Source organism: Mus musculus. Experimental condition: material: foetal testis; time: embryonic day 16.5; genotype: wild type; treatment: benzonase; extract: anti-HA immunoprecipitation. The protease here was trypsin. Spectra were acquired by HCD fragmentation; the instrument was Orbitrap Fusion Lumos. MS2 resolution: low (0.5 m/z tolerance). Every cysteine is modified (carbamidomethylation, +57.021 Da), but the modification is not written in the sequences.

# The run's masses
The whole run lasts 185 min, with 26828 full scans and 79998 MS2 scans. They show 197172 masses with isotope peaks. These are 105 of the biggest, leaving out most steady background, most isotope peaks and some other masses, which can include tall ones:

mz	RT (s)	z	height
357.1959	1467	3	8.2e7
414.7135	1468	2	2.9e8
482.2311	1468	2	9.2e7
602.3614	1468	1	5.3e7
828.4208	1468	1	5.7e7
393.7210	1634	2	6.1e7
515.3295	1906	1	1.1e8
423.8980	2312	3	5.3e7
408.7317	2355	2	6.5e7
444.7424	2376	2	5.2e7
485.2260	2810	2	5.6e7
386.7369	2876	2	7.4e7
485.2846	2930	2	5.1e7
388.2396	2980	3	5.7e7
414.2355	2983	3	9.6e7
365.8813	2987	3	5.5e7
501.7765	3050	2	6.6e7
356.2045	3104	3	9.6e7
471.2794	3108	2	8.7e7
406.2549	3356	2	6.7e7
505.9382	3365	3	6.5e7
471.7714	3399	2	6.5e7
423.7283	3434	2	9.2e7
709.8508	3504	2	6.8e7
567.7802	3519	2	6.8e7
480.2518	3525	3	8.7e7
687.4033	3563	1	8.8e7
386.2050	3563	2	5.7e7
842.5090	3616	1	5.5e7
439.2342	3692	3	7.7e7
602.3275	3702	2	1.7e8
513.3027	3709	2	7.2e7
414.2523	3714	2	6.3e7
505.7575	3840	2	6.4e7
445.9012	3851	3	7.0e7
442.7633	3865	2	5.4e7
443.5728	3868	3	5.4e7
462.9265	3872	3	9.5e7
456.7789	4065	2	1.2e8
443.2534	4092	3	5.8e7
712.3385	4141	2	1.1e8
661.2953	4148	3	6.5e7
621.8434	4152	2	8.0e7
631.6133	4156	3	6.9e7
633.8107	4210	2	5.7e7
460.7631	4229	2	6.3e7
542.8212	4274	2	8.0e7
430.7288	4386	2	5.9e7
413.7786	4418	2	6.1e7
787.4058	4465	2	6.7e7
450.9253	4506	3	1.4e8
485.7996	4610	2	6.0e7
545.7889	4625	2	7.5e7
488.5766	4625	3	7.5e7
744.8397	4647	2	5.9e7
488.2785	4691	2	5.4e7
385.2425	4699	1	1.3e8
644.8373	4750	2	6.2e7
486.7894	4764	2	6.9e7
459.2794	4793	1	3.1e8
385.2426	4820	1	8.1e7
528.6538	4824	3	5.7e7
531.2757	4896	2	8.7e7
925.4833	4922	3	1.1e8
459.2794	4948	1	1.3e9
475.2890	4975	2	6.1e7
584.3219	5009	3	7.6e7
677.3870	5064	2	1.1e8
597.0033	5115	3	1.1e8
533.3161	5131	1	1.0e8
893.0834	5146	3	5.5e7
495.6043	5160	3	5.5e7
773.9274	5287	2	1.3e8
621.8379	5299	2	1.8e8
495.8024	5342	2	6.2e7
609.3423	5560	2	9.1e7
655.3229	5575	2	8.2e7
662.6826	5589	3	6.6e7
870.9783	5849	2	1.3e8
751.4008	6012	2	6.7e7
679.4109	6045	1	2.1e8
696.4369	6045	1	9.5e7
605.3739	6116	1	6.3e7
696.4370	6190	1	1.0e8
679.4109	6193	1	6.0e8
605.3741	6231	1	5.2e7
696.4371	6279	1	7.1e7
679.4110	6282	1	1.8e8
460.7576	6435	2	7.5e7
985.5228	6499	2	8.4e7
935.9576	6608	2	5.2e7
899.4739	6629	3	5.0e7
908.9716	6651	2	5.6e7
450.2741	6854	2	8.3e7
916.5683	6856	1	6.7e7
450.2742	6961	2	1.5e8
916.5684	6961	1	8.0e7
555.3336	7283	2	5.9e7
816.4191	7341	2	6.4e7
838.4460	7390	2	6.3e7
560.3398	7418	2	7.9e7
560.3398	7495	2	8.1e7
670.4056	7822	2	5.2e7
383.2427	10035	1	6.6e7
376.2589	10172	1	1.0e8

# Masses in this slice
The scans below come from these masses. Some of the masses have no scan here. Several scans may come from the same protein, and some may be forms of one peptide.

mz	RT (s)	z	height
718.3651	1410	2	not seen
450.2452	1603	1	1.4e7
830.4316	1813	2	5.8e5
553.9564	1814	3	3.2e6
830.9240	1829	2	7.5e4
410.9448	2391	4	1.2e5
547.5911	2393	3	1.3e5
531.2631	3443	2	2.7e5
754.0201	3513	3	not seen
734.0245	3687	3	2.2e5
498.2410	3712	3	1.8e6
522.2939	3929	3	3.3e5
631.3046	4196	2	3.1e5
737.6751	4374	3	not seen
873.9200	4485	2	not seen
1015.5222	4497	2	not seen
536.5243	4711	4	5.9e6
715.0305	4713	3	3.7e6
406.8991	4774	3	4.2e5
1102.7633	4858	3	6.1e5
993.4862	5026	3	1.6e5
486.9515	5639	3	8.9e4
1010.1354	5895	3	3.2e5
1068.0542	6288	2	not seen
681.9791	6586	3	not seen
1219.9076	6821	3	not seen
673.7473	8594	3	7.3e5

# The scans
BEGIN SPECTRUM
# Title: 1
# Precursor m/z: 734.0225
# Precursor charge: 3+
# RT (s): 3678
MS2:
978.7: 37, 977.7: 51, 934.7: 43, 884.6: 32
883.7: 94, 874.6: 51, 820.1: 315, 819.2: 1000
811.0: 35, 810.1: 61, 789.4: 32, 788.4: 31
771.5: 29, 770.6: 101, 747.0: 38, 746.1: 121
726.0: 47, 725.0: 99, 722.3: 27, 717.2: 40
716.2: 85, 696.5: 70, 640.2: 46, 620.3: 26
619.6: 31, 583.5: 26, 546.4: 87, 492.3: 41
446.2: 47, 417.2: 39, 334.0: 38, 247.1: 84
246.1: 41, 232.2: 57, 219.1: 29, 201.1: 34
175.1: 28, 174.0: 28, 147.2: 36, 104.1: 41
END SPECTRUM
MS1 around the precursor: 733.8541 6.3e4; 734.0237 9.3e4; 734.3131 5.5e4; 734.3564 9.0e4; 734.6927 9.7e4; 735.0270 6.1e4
Sequence: MDSTEPPYSQKRYEEIVK
Estimated probability: 0.99
From: Elongation factor 1-alpha 1 (Eef1a1, P10126)
Interpreted peaks:
y1	147.2
a2	219.1
y2	246.1
b2	247.1
b3	334.0
y13^3+	546.4
y10^2+	640.2
y12^2+	770.6
y13^2+	819.2
y14^2+	883.7

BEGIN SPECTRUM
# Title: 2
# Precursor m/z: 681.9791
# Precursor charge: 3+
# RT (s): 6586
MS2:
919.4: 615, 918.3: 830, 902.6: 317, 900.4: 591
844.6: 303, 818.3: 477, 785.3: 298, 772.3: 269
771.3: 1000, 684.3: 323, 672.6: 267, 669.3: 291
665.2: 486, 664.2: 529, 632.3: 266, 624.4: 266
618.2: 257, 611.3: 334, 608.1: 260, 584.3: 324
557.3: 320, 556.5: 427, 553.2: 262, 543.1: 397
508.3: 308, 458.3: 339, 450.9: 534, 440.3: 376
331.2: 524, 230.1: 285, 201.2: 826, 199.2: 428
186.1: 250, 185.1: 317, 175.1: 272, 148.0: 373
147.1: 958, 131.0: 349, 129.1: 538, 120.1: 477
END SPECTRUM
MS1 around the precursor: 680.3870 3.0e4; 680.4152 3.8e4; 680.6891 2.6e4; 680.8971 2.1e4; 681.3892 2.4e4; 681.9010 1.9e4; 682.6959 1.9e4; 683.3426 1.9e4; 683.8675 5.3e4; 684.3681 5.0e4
Sequence: DLQTPESQNLFCCLYR
Estimated probability: 0.99
From: Protein VAC14 homolog (Vac14, Q80WQ2)
Interpreted peaks:
F immonium	120.1
y1	175.1
a2	201.2
b4^2+	230.1
b4	458.3
y4	611.3
b6	684.3
y5 or b7	771.3
y12-NH3^2+ or y12-H2O^2+	785.3
y13^2+	844.6
y6	918.3
y6 iso1	919.4

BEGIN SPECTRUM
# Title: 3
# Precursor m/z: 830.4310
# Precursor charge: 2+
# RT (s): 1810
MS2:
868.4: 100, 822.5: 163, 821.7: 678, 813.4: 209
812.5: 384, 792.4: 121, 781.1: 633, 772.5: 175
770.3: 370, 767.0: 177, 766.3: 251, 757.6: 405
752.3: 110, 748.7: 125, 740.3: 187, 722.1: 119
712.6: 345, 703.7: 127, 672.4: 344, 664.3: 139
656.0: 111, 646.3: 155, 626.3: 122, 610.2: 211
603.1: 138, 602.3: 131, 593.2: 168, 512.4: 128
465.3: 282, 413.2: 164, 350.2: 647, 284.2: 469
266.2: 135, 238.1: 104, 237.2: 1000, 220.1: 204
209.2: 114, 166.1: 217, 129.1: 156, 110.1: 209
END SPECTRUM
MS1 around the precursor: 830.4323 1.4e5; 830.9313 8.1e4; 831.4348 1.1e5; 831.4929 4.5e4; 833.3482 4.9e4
Sequence: VHLDKAQQNNVEHK
Estimated probability: 0.99
From: Small ribosomal subunit protein eS7 (Rps7, P62082)
Interpreted peaks:
H immonium	110.1
y1-H2O	129.1
a2	209.2
b2	237.2
y2-H2O	266.2
y2	284.2
b3	350.2
y3	413.2
b4	465.3
y4	512.4
b5	593.2
y5	626.3
b6-H2O	646.3
y11^2+	656.0
b6	664.3
y12^2+	712.6
y6	740.3
b13^2+	757.6
y13^2+	781.1
b7	792.4
precursor-H2O^2+	821.7
y7	868.4

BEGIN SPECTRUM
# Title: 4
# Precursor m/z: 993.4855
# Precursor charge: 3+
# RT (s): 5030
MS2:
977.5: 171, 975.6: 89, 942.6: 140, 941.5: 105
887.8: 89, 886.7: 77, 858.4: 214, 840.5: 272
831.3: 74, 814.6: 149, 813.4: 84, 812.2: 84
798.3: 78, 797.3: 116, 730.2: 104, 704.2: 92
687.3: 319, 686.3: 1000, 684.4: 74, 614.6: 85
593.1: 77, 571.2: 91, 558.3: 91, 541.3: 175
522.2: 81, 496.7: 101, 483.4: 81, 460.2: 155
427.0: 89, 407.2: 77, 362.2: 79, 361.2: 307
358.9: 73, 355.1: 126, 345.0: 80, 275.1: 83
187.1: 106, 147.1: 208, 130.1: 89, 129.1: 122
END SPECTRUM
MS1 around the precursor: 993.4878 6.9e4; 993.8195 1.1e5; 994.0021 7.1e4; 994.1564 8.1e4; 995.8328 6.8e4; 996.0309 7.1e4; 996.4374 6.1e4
Sequence: KILEENITSAEASGEQDGEYQPEVTLK
Estimated probability: 0.99
From: SRSF protein kinase 2 (Srpk2, O54781)
Interpreted peaks:
y1-H2O	129.1
y1	147.1
b3	355.1
y3	361.2
y3 iso1	362.2
y4	460.2
y6	686.3
y6 iso1	687.3
y14^2+ or y7-NH3	797.3
y15-H2O^2+	831.3
b7 or y15^2+	840.5
b8	941.5
y8	977.5

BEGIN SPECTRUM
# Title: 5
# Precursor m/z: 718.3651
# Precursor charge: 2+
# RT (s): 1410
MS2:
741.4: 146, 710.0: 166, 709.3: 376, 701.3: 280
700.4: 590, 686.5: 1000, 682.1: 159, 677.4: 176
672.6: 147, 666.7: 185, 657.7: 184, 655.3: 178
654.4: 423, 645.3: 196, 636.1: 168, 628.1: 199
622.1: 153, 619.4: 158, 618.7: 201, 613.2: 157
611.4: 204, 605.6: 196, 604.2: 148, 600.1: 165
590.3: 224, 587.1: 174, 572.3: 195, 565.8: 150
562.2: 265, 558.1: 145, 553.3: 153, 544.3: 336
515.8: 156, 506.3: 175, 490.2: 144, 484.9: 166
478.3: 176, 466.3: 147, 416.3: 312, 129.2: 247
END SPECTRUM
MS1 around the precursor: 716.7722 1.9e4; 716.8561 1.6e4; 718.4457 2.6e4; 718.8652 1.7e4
Sequence: KAKEDSGNKPM(ox)SK
Estimated probability: 0.98
From: Survival of motor neuron-related-splicing factor 30 (Smndc1, Q8BGT7)
Interpreted peaks:
y1-H2O	129.2
y4	478.3
y9^2+	490.2
a5	544.3
b5	572.3
y12^2+	654.4
precursor-H2O^2+	709.3

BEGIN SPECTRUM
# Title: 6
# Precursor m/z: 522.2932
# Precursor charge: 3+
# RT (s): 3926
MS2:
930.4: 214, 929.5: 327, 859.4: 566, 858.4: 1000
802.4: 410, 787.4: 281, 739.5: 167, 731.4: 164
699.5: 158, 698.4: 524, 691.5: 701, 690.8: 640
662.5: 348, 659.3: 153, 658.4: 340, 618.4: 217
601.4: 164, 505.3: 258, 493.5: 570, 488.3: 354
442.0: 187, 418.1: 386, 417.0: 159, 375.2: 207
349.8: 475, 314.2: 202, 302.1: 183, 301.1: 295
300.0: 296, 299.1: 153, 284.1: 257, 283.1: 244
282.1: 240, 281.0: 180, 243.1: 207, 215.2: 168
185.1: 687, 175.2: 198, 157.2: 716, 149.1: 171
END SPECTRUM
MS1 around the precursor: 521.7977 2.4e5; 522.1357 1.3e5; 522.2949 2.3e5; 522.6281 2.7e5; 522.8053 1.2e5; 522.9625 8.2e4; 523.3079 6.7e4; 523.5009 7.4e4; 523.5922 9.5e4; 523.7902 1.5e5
Sequence: SPGPSSPKEPLLLSR
Estimated probability: 0.99
From: LIM domain kinase 2 (Limk2, O54785)
Interpreted peaks:
a2 or y1-H2O	157.2
y1	175.2
b2	185.1
y6^2+	349.8
y3	375.2
y12^3+	442.0
y4	488.3
y14^3+	493.5
y5	601.4
y12^2+	662.5
y13^2+	690.8
y6	698.4
y6 iso1	699.5
y14^2+	739.5

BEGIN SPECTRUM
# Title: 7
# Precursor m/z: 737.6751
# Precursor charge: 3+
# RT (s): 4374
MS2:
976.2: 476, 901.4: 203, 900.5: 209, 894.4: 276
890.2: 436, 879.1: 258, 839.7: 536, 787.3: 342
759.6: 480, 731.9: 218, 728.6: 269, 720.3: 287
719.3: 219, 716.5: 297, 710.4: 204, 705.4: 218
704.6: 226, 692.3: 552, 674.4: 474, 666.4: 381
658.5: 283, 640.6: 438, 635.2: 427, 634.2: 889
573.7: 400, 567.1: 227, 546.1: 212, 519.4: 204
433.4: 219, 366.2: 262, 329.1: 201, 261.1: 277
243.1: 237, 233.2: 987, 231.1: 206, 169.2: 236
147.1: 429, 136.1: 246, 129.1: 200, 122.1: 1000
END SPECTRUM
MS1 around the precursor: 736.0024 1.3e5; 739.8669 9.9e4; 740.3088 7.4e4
Sequence: M(ox)LGDTCADCGTILLQDKQR
Estimated probability: 0.99
From: Protein ZNRD2 (Znrd2, P56873)
Interpreted peaks:
a2	233.2
b2-H2O	243.1
b2	261.1
y4	546.1
y11^2+	666.4
y5	674.4
precursor-H2O^3+	731.9
y13^2+	759.6
y6	787.3
y14^2+	839.7
y15^2+	890.2
y7	900.5
y17^2+	976.2

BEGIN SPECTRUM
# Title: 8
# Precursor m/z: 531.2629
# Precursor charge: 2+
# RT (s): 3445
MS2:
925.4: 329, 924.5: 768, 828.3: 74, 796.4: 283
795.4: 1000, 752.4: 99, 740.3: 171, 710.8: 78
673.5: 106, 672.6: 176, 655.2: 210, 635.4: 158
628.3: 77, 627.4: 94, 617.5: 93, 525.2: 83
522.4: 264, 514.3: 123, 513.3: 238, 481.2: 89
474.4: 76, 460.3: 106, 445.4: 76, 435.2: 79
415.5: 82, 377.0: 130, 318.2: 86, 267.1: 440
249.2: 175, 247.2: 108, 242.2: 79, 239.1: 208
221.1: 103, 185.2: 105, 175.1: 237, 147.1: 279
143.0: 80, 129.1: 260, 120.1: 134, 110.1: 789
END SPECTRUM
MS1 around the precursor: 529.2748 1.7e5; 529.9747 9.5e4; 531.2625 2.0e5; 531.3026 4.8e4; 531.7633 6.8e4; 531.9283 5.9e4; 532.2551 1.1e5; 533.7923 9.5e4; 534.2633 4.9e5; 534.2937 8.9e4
Sequence: HECSLIFR
Estimated probability: 0.99
From: ATP-dependent RNA helicase DDX55 (Ddx55, Q6ZPL9)
Interpreted peaks:
F immonium	120.1
y1	175.1
a2	239.1
b2-H2O	249.2
b2	267.1
y5^2+	318.2
y3	435.2
precursor-H2O^2+	522.4
y5-H2O	617.5
b5	627.4
y5	635.4
b6	740.3
y6	795.4
y6 iso1	796.4
y7	924.5
y7 iso1	925.4

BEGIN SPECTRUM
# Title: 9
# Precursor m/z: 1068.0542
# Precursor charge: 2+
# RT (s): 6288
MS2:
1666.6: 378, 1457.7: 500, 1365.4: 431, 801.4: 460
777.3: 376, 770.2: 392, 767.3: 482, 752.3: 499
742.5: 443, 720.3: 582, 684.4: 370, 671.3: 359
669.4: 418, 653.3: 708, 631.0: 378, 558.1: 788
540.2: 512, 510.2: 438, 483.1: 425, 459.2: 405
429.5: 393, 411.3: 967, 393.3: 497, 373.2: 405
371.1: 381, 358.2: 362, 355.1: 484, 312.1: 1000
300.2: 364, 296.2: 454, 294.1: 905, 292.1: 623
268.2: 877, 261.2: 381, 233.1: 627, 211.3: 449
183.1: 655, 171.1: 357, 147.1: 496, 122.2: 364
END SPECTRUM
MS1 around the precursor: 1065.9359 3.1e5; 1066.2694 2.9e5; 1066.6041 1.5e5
Sequence: LFPITVVYQPQEADQTASK
Estimated probability: 0.90
From: Probable ATP-dependent RNA helicase DHX34 (Dhx34, Q9DBV3)
Interpreted peaks:
y1	147.1
a2	233.1
b2	261.2
b3	358.2
b6-H2O	653.3
b6	671.3
y7	720.3
b7	770.2
y12	1365.4

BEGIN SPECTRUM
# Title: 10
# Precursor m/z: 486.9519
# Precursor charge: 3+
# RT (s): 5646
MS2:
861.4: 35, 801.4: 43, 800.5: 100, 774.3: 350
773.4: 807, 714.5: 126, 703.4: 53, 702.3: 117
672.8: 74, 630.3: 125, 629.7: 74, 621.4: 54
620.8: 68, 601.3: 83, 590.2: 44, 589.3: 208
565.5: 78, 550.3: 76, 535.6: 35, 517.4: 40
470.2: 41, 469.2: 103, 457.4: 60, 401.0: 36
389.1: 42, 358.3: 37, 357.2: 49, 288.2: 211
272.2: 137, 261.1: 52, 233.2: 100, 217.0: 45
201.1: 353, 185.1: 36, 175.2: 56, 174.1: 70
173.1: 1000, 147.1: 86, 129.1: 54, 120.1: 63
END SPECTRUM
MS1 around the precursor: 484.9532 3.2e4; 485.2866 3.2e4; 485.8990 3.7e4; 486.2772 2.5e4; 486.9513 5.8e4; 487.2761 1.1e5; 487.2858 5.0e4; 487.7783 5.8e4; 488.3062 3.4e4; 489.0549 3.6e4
Sequence: SLESELGLIKLEK
Estimated probability: 0.99
From: LEK1 (Cenpf, Q155P7)
Interpreted peaks:
y1-H2O	129.1
y1	147.1
a2	173.1
b2	201.1
y7^2+	401.0
y8^2+	457.4
y4	517.4
y10^2+	565.5
y5	630.3
y7	800.5
y7 iso1	801.4

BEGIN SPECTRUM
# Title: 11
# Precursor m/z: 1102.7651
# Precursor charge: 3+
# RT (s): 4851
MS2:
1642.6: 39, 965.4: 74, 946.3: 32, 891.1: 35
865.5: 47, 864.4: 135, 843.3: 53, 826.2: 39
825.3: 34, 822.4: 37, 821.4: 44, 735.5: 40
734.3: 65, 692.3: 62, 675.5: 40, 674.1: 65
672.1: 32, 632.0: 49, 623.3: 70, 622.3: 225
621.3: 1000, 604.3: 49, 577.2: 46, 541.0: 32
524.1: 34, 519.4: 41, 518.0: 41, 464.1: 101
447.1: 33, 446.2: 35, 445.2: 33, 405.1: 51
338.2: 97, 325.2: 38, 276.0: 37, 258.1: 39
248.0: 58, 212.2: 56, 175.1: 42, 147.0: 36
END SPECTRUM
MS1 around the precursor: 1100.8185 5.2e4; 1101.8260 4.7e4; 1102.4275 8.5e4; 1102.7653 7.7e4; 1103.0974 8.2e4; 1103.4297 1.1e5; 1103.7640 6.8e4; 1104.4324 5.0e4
Sequence: none found

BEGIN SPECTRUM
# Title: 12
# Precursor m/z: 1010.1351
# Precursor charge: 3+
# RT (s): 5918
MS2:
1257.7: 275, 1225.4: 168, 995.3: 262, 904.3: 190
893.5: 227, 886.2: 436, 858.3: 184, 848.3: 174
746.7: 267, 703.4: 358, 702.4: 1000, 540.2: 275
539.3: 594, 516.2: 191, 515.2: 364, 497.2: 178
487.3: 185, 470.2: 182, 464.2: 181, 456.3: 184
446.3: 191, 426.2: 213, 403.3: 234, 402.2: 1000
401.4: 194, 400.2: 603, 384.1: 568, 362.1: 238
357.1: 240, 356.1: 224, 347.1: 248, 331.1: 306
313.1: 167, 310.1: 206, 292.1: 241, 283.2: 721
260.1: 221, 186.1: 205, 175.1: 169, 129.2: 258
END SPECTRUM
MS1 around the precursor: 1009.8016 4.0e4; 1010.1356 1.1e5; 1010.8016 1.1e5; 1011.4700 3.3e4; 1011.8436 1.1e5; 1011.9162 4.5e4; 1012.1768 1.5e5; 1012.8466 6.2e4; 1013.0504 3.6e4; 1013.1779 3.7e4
Sequence: KELVEECDQPKNDEATPAADSSPNLNR at M+1
Estimated probability: 0.25
From: Erythroid differentiation-related factor 1 (Edrf1, Q6GQV7), if the peptide is right
Interpreted peaks:
y1	175.1
b3^2+	186.1
y3-H2O	384.1
y3	402.2
y3 iso1	403.3
b4	470.2
y9^2+	487.3
b14^2+	858.3
b15^2+	893.5

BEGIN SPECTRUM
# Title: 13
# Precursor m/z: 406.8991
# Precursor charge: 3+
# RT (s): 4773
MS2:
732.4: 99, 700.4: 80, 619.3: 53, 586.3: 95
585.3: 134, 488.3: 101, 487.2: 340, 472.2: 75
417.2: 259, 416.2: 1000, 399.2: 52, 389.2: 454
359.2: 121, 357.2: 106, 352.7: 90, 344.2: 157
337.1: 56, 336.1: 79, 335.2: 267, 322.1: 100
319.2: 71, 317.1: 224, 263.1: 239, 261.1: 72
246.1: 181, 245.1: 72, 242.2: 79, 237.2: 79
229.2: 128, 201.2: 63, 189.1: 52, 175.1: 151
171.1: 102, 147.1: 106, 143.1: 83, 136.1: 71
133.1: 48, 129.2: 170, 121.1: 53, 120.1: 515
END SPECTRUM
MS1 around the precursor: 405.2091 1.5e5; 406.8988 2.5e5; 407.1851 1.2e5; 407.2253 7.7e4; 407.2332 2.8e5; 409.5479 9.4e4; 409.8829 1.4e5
Sequence: LKDLDFAGLAR
Estimated probability: 0.99
From: ATP-dependent RNA helicase DDX55 (Ddx55, Q6ZPL9)
Interpreted peaks:
F immonium	120.1
y1	175.1
y2-NH3	229.2
b2	242.2
y2	246.1
b3	357.2
y3	359.2
y4-NH3	399.2
y4	416.2
y4 iso1	417.2
y5 or b9^2+	487.2
b5	585.3
b6	732.4

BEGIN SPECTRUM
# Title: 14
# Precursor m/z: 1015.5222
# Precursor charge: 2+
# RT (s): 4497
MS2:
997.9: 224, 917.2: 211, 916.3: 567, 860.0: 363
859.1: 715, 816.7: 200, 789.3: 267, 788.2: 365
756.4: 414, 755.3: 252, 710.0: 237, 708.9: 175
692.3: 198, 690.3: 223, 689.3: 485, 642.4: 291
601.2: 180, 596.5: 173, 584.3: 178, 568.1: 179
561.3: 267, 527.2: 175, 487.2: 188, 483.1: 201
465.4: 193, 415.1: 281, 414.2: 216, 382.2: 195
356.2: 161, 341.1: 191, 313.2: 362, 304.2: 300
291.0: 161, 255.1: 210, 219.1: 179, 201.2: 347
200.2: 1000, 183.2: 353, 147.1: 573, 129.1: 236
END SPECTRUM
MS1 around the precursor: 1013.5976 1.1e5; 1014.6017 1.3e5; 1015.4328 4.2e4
Sequence: AQLSTILEEEKVQQEER
Estimated probability: 0.99
From: Focal adhesion kinase 1 (Ptk2, P34152)
Interpreted peaks:
b2-NH3	183.2
b2	200.2
y2	304.2
b3	313.2
b4-H2O	382.2
y3-H2O	415.1
b5-H2O	483.1
y4	561.3
b6-H2O	596.5
y5	689.3
y5 iso1	690.3
y11^2+	708.9
y6	788.2
y7 or y15^2+	916.3

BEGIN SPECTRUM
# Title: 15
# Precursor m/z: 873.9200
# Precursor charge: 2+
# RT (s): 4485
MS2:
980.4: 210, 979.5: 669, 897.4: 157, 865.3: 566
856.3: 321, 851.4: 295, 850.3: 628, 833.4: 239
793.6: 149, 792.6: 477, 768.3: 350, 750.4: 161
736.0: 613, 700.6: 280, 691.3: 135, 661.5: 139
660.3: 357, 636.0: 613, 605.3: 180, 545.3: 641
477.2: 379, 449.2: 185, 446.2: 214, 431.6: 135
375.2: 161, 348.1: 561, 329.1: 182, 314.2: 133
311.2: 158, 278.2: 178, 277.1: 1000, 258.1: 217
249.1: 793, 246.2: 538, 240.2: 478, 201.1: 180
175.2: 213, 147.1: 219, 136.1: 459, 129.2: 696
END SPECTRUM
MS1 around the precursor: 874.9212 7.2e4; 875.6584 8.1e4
Sequence: YLAEKYEW(kyn)DVAEAR
Estimated probability: 0.90
From: Elongation factor 2 (Eef2, P58252)
Interpreted peaks:
y1	175.2
y2	246.2
a2	249.1
b2	277.1
b3	348.1
y3	375.2
y4	446.2
a4	449.2
b4	477.2
y5	545.3
b5	605.3
y10^2+	636.0
y6	660.3
y11-H2O^2+	691.3
y11^2+	700.6
y12^2+	736.0
b6-H2O	750.4
b6	768.3
y13^2+	792.6
y7-NH3	833.4
y7	850.3
y7 iso1	851.4
precursor-H2O^2+	865.3
b7	897.4
y8	979.5
y8 iso1	980.4

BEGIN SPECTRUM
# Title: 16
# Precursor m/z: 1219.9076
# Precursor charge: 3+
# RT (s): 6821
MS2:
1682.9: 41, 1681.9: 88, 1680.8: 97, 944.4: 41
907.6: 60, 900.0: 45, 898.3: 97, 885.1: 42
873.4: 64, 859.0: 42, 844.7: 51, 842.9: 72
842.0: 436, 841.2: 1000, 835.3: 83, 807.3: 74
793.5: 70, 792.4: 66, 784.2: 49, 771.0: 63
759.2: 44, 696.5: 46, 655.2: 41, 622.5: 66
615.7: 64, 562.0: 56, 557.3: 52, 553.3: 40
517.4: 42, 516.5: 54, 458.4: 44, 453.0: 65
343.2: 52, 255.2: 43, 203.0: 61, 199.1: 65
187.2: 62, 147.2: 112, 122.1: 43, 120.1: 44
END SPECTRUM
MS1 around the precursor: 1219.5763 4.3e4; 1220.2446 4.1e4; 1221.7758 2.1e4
Sequence: unidentified

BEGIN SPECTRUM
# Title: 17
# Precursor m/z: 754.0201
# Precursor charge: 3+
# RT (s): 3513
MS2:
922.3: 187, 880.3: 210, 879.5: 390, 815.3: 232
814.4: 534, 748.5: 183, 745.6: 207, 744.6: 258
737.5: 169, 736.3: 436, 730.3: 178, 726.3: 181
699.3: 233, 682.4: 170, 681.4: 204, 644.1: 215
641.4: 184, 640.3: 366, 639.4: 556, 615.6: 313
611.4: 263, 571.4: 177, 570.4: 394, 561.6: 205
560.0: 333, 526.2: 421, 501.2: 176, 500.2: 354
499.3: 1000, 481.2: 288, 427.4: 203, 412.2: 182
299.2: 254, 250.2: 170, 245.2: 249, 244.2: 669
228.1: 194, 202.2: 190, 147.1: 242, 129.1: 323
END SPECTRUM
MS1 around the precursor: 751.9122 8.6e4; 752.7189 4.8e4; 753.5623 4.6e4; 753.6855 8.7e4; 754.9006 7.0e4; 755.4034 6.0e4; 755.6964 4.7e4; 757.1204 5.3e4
Sequence: KVAQVLSCEGEDEDEAPGTPK at M+1
Estimated probability: 0.99
From: DNA ligase 1 (Lig1, P37913)
Interpreted peaks:
y1-H2O	129.1
y1	147.1
b2	228.1
y2	244.2
y5^2+	250.2
b3	299.2
b4	427.4
y5-H2O	481.2
y5	499.3
y5 iso1	500.2
b5	526.2
y6	570.4
y6 iso1	571.4
a6	611.4
b6	639.4
y7-H2O	681.4
y7	699.3
b7	726.3
y8	814.4
y8 iso1	815.3

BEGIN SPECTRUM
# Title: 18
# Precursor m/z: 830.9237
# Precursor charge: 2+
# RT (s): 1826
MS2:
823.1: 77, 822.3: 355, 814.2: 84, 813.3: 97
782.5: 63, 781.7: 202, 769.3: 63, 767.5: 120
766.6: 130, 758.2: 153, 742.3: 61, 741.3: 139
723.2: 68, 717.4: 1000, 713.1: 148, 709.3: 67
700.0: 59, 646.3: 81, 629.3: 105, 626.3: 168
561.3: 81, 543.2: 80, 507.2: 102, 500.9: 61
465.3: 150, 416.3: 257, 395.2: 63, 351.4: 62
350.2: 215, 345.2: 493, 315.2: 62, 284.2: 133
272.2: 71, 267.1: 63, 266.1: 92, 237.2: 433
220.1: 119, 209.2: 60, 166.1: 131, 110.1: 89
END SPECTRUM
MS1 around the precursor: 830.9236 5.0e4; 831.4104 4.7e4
Against scan 3, the neutral mass is about 0.99 Da heavier. Recurring here: that scan's b2, b3, b4, y2 and y5.
Sequence: VHLDKAQQN(deam)NVEHK
Estimated probability: 0.90
From: Small ribosomal subunit protein eS7 (Rps7, P62082)
Interpreted peaks:
H immonium	110.1
a2	209.2
b2-NH3	220.1
b2	237.2
y2-H2O	266.1
y2	284.2
b3	350.2
y3-H2O	395.2
b4	465.3
y5	626.3
b6-H2O	646.3
y12^2+	713.1
y6	741.3
y6 iso1	742.3
y13^2+	781.7
precursor-H2O^2+	822.3

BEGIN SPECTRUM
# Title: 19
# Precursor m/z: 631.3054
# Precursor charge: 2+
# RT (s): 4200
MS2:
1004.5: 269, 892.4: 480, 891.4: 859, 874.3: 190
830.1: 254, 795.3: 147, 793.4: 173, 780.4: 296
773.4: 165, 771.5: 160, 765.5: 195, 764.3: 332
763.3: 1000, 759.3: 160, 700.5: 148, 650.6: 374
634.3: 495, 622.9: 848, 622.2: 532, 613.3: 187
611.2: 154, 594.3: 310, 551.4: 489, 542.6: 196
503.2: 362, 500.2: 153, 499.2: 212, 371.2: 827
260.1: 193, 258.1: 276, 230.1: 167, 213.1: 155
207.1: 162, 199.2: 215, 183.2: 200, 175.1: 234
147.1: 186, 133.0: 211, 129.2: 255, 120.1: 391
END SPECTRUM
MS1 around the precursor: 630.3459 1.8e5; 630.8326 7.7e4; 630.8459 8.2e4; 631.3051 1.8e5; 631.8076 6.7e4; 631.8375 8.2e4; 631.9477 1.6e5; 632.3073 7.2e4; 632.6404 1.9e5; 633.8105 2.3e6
Sequence: CPLQEMSLQR
Estimated probability: 0.99
From: ATP-dependent RNA helicase DDX55 (Ddx55, Q6ZPL9)
Interpreted peaks:
a1	133.0
y1	175.1
a2	230.1
b2	258.1
b3	371.2
b4	499.2
y4	503.2
y9^2+	551.4
b5-NH3	611.2
precursor-H2O^2+	622.2
y5	634.3
b6	759.3
y6	763.3
y6 iso1	764.3
y7-NH3	874.3
y7	891.4
y7 iso1	892.4
y8	1004.5

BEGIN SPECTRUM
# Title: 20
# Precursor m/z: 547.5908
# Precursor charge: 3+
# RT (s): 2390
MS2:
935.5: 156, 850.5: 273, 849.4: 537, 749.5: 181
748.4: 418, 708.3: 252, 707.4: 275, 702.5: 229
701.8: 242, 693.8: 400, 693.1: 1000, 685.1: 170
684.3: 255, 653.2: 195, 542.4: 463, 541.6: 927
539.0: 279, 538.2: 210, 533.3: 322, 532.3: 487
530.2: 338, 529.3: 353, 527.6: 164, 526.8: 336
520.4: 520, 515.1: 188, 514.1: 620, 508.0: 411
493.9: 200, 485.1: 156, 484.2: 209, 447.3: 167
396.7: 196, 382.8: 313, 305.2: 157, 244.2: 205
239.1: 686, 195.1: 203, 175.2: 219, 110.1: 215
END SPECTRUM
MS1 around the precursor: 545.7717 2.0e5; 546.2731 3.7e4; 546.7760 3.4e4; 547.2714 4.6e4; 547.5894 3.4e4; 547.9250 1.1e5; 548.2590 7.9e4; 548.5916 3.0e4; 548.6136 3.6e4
Sequence: THQCQHTSEPLFR
Estimated probability: 0.99
From: Transcription factor IIIA (Gtf3a, Q8VHT7)
Interpreted peaks:
H immonium	110.1
y1	175.2
b2	239.1
y2-NH3	305.2
b6^2+	396.7
b7^2+	447.3
y8^2+	493.9
y12^3+	514.1
y4	532.3
precursor-H2O^3+	541.6
y11^2+	701.8
y6	748.4
y6 iso1	749.5
y7	849.4
y7 iso1	850.5

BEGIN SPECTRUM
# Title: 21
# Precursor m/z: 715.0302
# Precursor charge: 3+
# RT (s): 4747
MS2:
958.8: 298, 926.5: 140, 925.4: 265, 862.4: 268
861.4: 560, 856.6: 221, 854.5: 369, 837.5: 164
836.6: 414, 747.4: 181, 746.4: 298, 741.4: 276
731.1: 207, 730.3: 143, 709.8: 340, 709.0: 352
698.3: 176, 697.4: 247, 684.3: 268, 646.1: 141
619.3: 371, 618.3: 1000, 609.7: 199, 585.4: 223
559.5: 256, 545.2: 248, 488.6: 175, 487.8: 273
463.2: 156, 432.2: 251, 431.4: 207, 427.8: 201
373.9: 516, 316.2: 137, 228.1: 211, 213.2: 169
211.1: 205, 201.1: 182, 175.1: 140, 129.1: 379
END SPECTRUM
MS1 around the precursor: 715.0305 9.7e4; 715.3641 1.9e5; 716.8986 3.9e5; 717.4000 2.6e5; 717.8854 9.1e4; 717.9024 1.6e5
Sequence: ARPFPDGLAEDIDKGEVSAR
Estimated probability: 0.99
From: Elongation factor 2 (Eef2, P58252)
Interpreted peaks:
y1	175.1
b2-NH3	211.1
b2	228.1
y3-NH3	316.2
y7^2+	373.9
b8^2+	427.8
y8^2+	431.4
y4	432.2
b9^2+	463.2
y9^2+	487.8
y10^2+	545.2
b11^2+	585.4
y11^2+	609.7
y6	618.3
y6 iso1	619.3
b6	684.3
precursor-H2O^3+	709.0
y14^2+	730.3
b7	741.4
y7	746.4
y7 iso1	747.4
y16^2+	836.6
b8	854.5
b16^2+	856.6
y8	861.4
y8 iso1	862.4
b9	925.4
b9 iso1	926.5
y18^2+	958.8

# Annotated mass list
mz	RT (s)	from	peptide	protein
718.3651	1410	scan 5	KAKEDSGNKPM(ox)SK	Smndc1
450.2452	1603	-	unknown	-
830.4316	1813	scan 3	VHLDKAQQNNVEHK	Rps7
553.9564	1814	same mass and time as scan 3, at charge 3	VHLDKAQQNNVEHK	Rps7
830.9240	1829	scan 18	VHLDKAQQN(deam)NVEHK	Rps7
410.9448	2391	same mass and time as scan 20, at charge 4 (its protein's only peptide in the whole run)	THQCQHTSEPLFR	Gtf3a (rests on one peptide)
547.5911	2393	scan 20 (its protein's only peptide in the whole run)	THQCQHTSEPLFR	Gtf3a (rests on one peptide)
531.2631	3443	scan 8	HECSLIFR	Ddx55
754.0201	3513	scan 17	KVAQVLSCEGEDEDEAPGTPK at M+1	Lig1
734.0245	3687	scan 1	MDSTEPPYSQKRYEEIVK	Eef1a1
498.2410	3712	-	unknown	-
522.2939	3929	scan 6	SPGPSSPKEPLLLSR	Limk2
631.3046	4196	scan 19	CPLQEMSLQR	Ddx55
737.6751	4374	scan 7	M(ox)LGDTCADCGTILLQDKQR	Znrd2
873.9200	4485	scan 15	YLAEKYEW(kyn)DVAEAR	Eef2
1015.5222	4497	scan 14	AQLSTILEEEKVQQEER	Ptk2
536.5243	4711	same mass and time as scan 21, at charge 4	ARPFPDGLAEDIDKGEVSAR	Eef2
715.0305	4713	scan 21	ARPFPDGLAEDIDKGEVSAR	Eef2
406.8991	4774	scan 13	LKDLDFAGLAR	Ddx55
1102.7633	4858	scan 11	unknown	-
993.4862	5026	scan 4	KILEENITSAEASGEQDGEYQPEVTLK	Srpk2
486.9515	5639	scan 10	SLESELGLIKLEK	Cenpf
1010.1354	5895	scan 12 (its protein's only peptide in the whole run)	KELVEECDQPKNDEATPAADSSPNLNR at M+1 (only a guess)	Edrf1, if the peptide is right (rests on one peptide)
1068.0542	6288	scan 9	LFPITVVYQPQEADQTASK	Dhx34
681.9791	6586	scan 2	DLQTPESQNLFCCLYR	Vac14
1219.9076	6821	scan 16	unknown	-
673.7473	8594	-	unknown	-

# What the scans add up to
- Scans 8, 13 and 19: 3 peptides of ATP-dependent RNA helicase DDX55 (Ddx55, Q6ZPL9). These scans cover residues 389-398 and 435-453 of its 600 residues.
- Scans 15 and 21: 2 peptides of Elongation factor 2 (Eef2, P58252). These scans cover residues 606-625 and 634-647 of its 858 residues.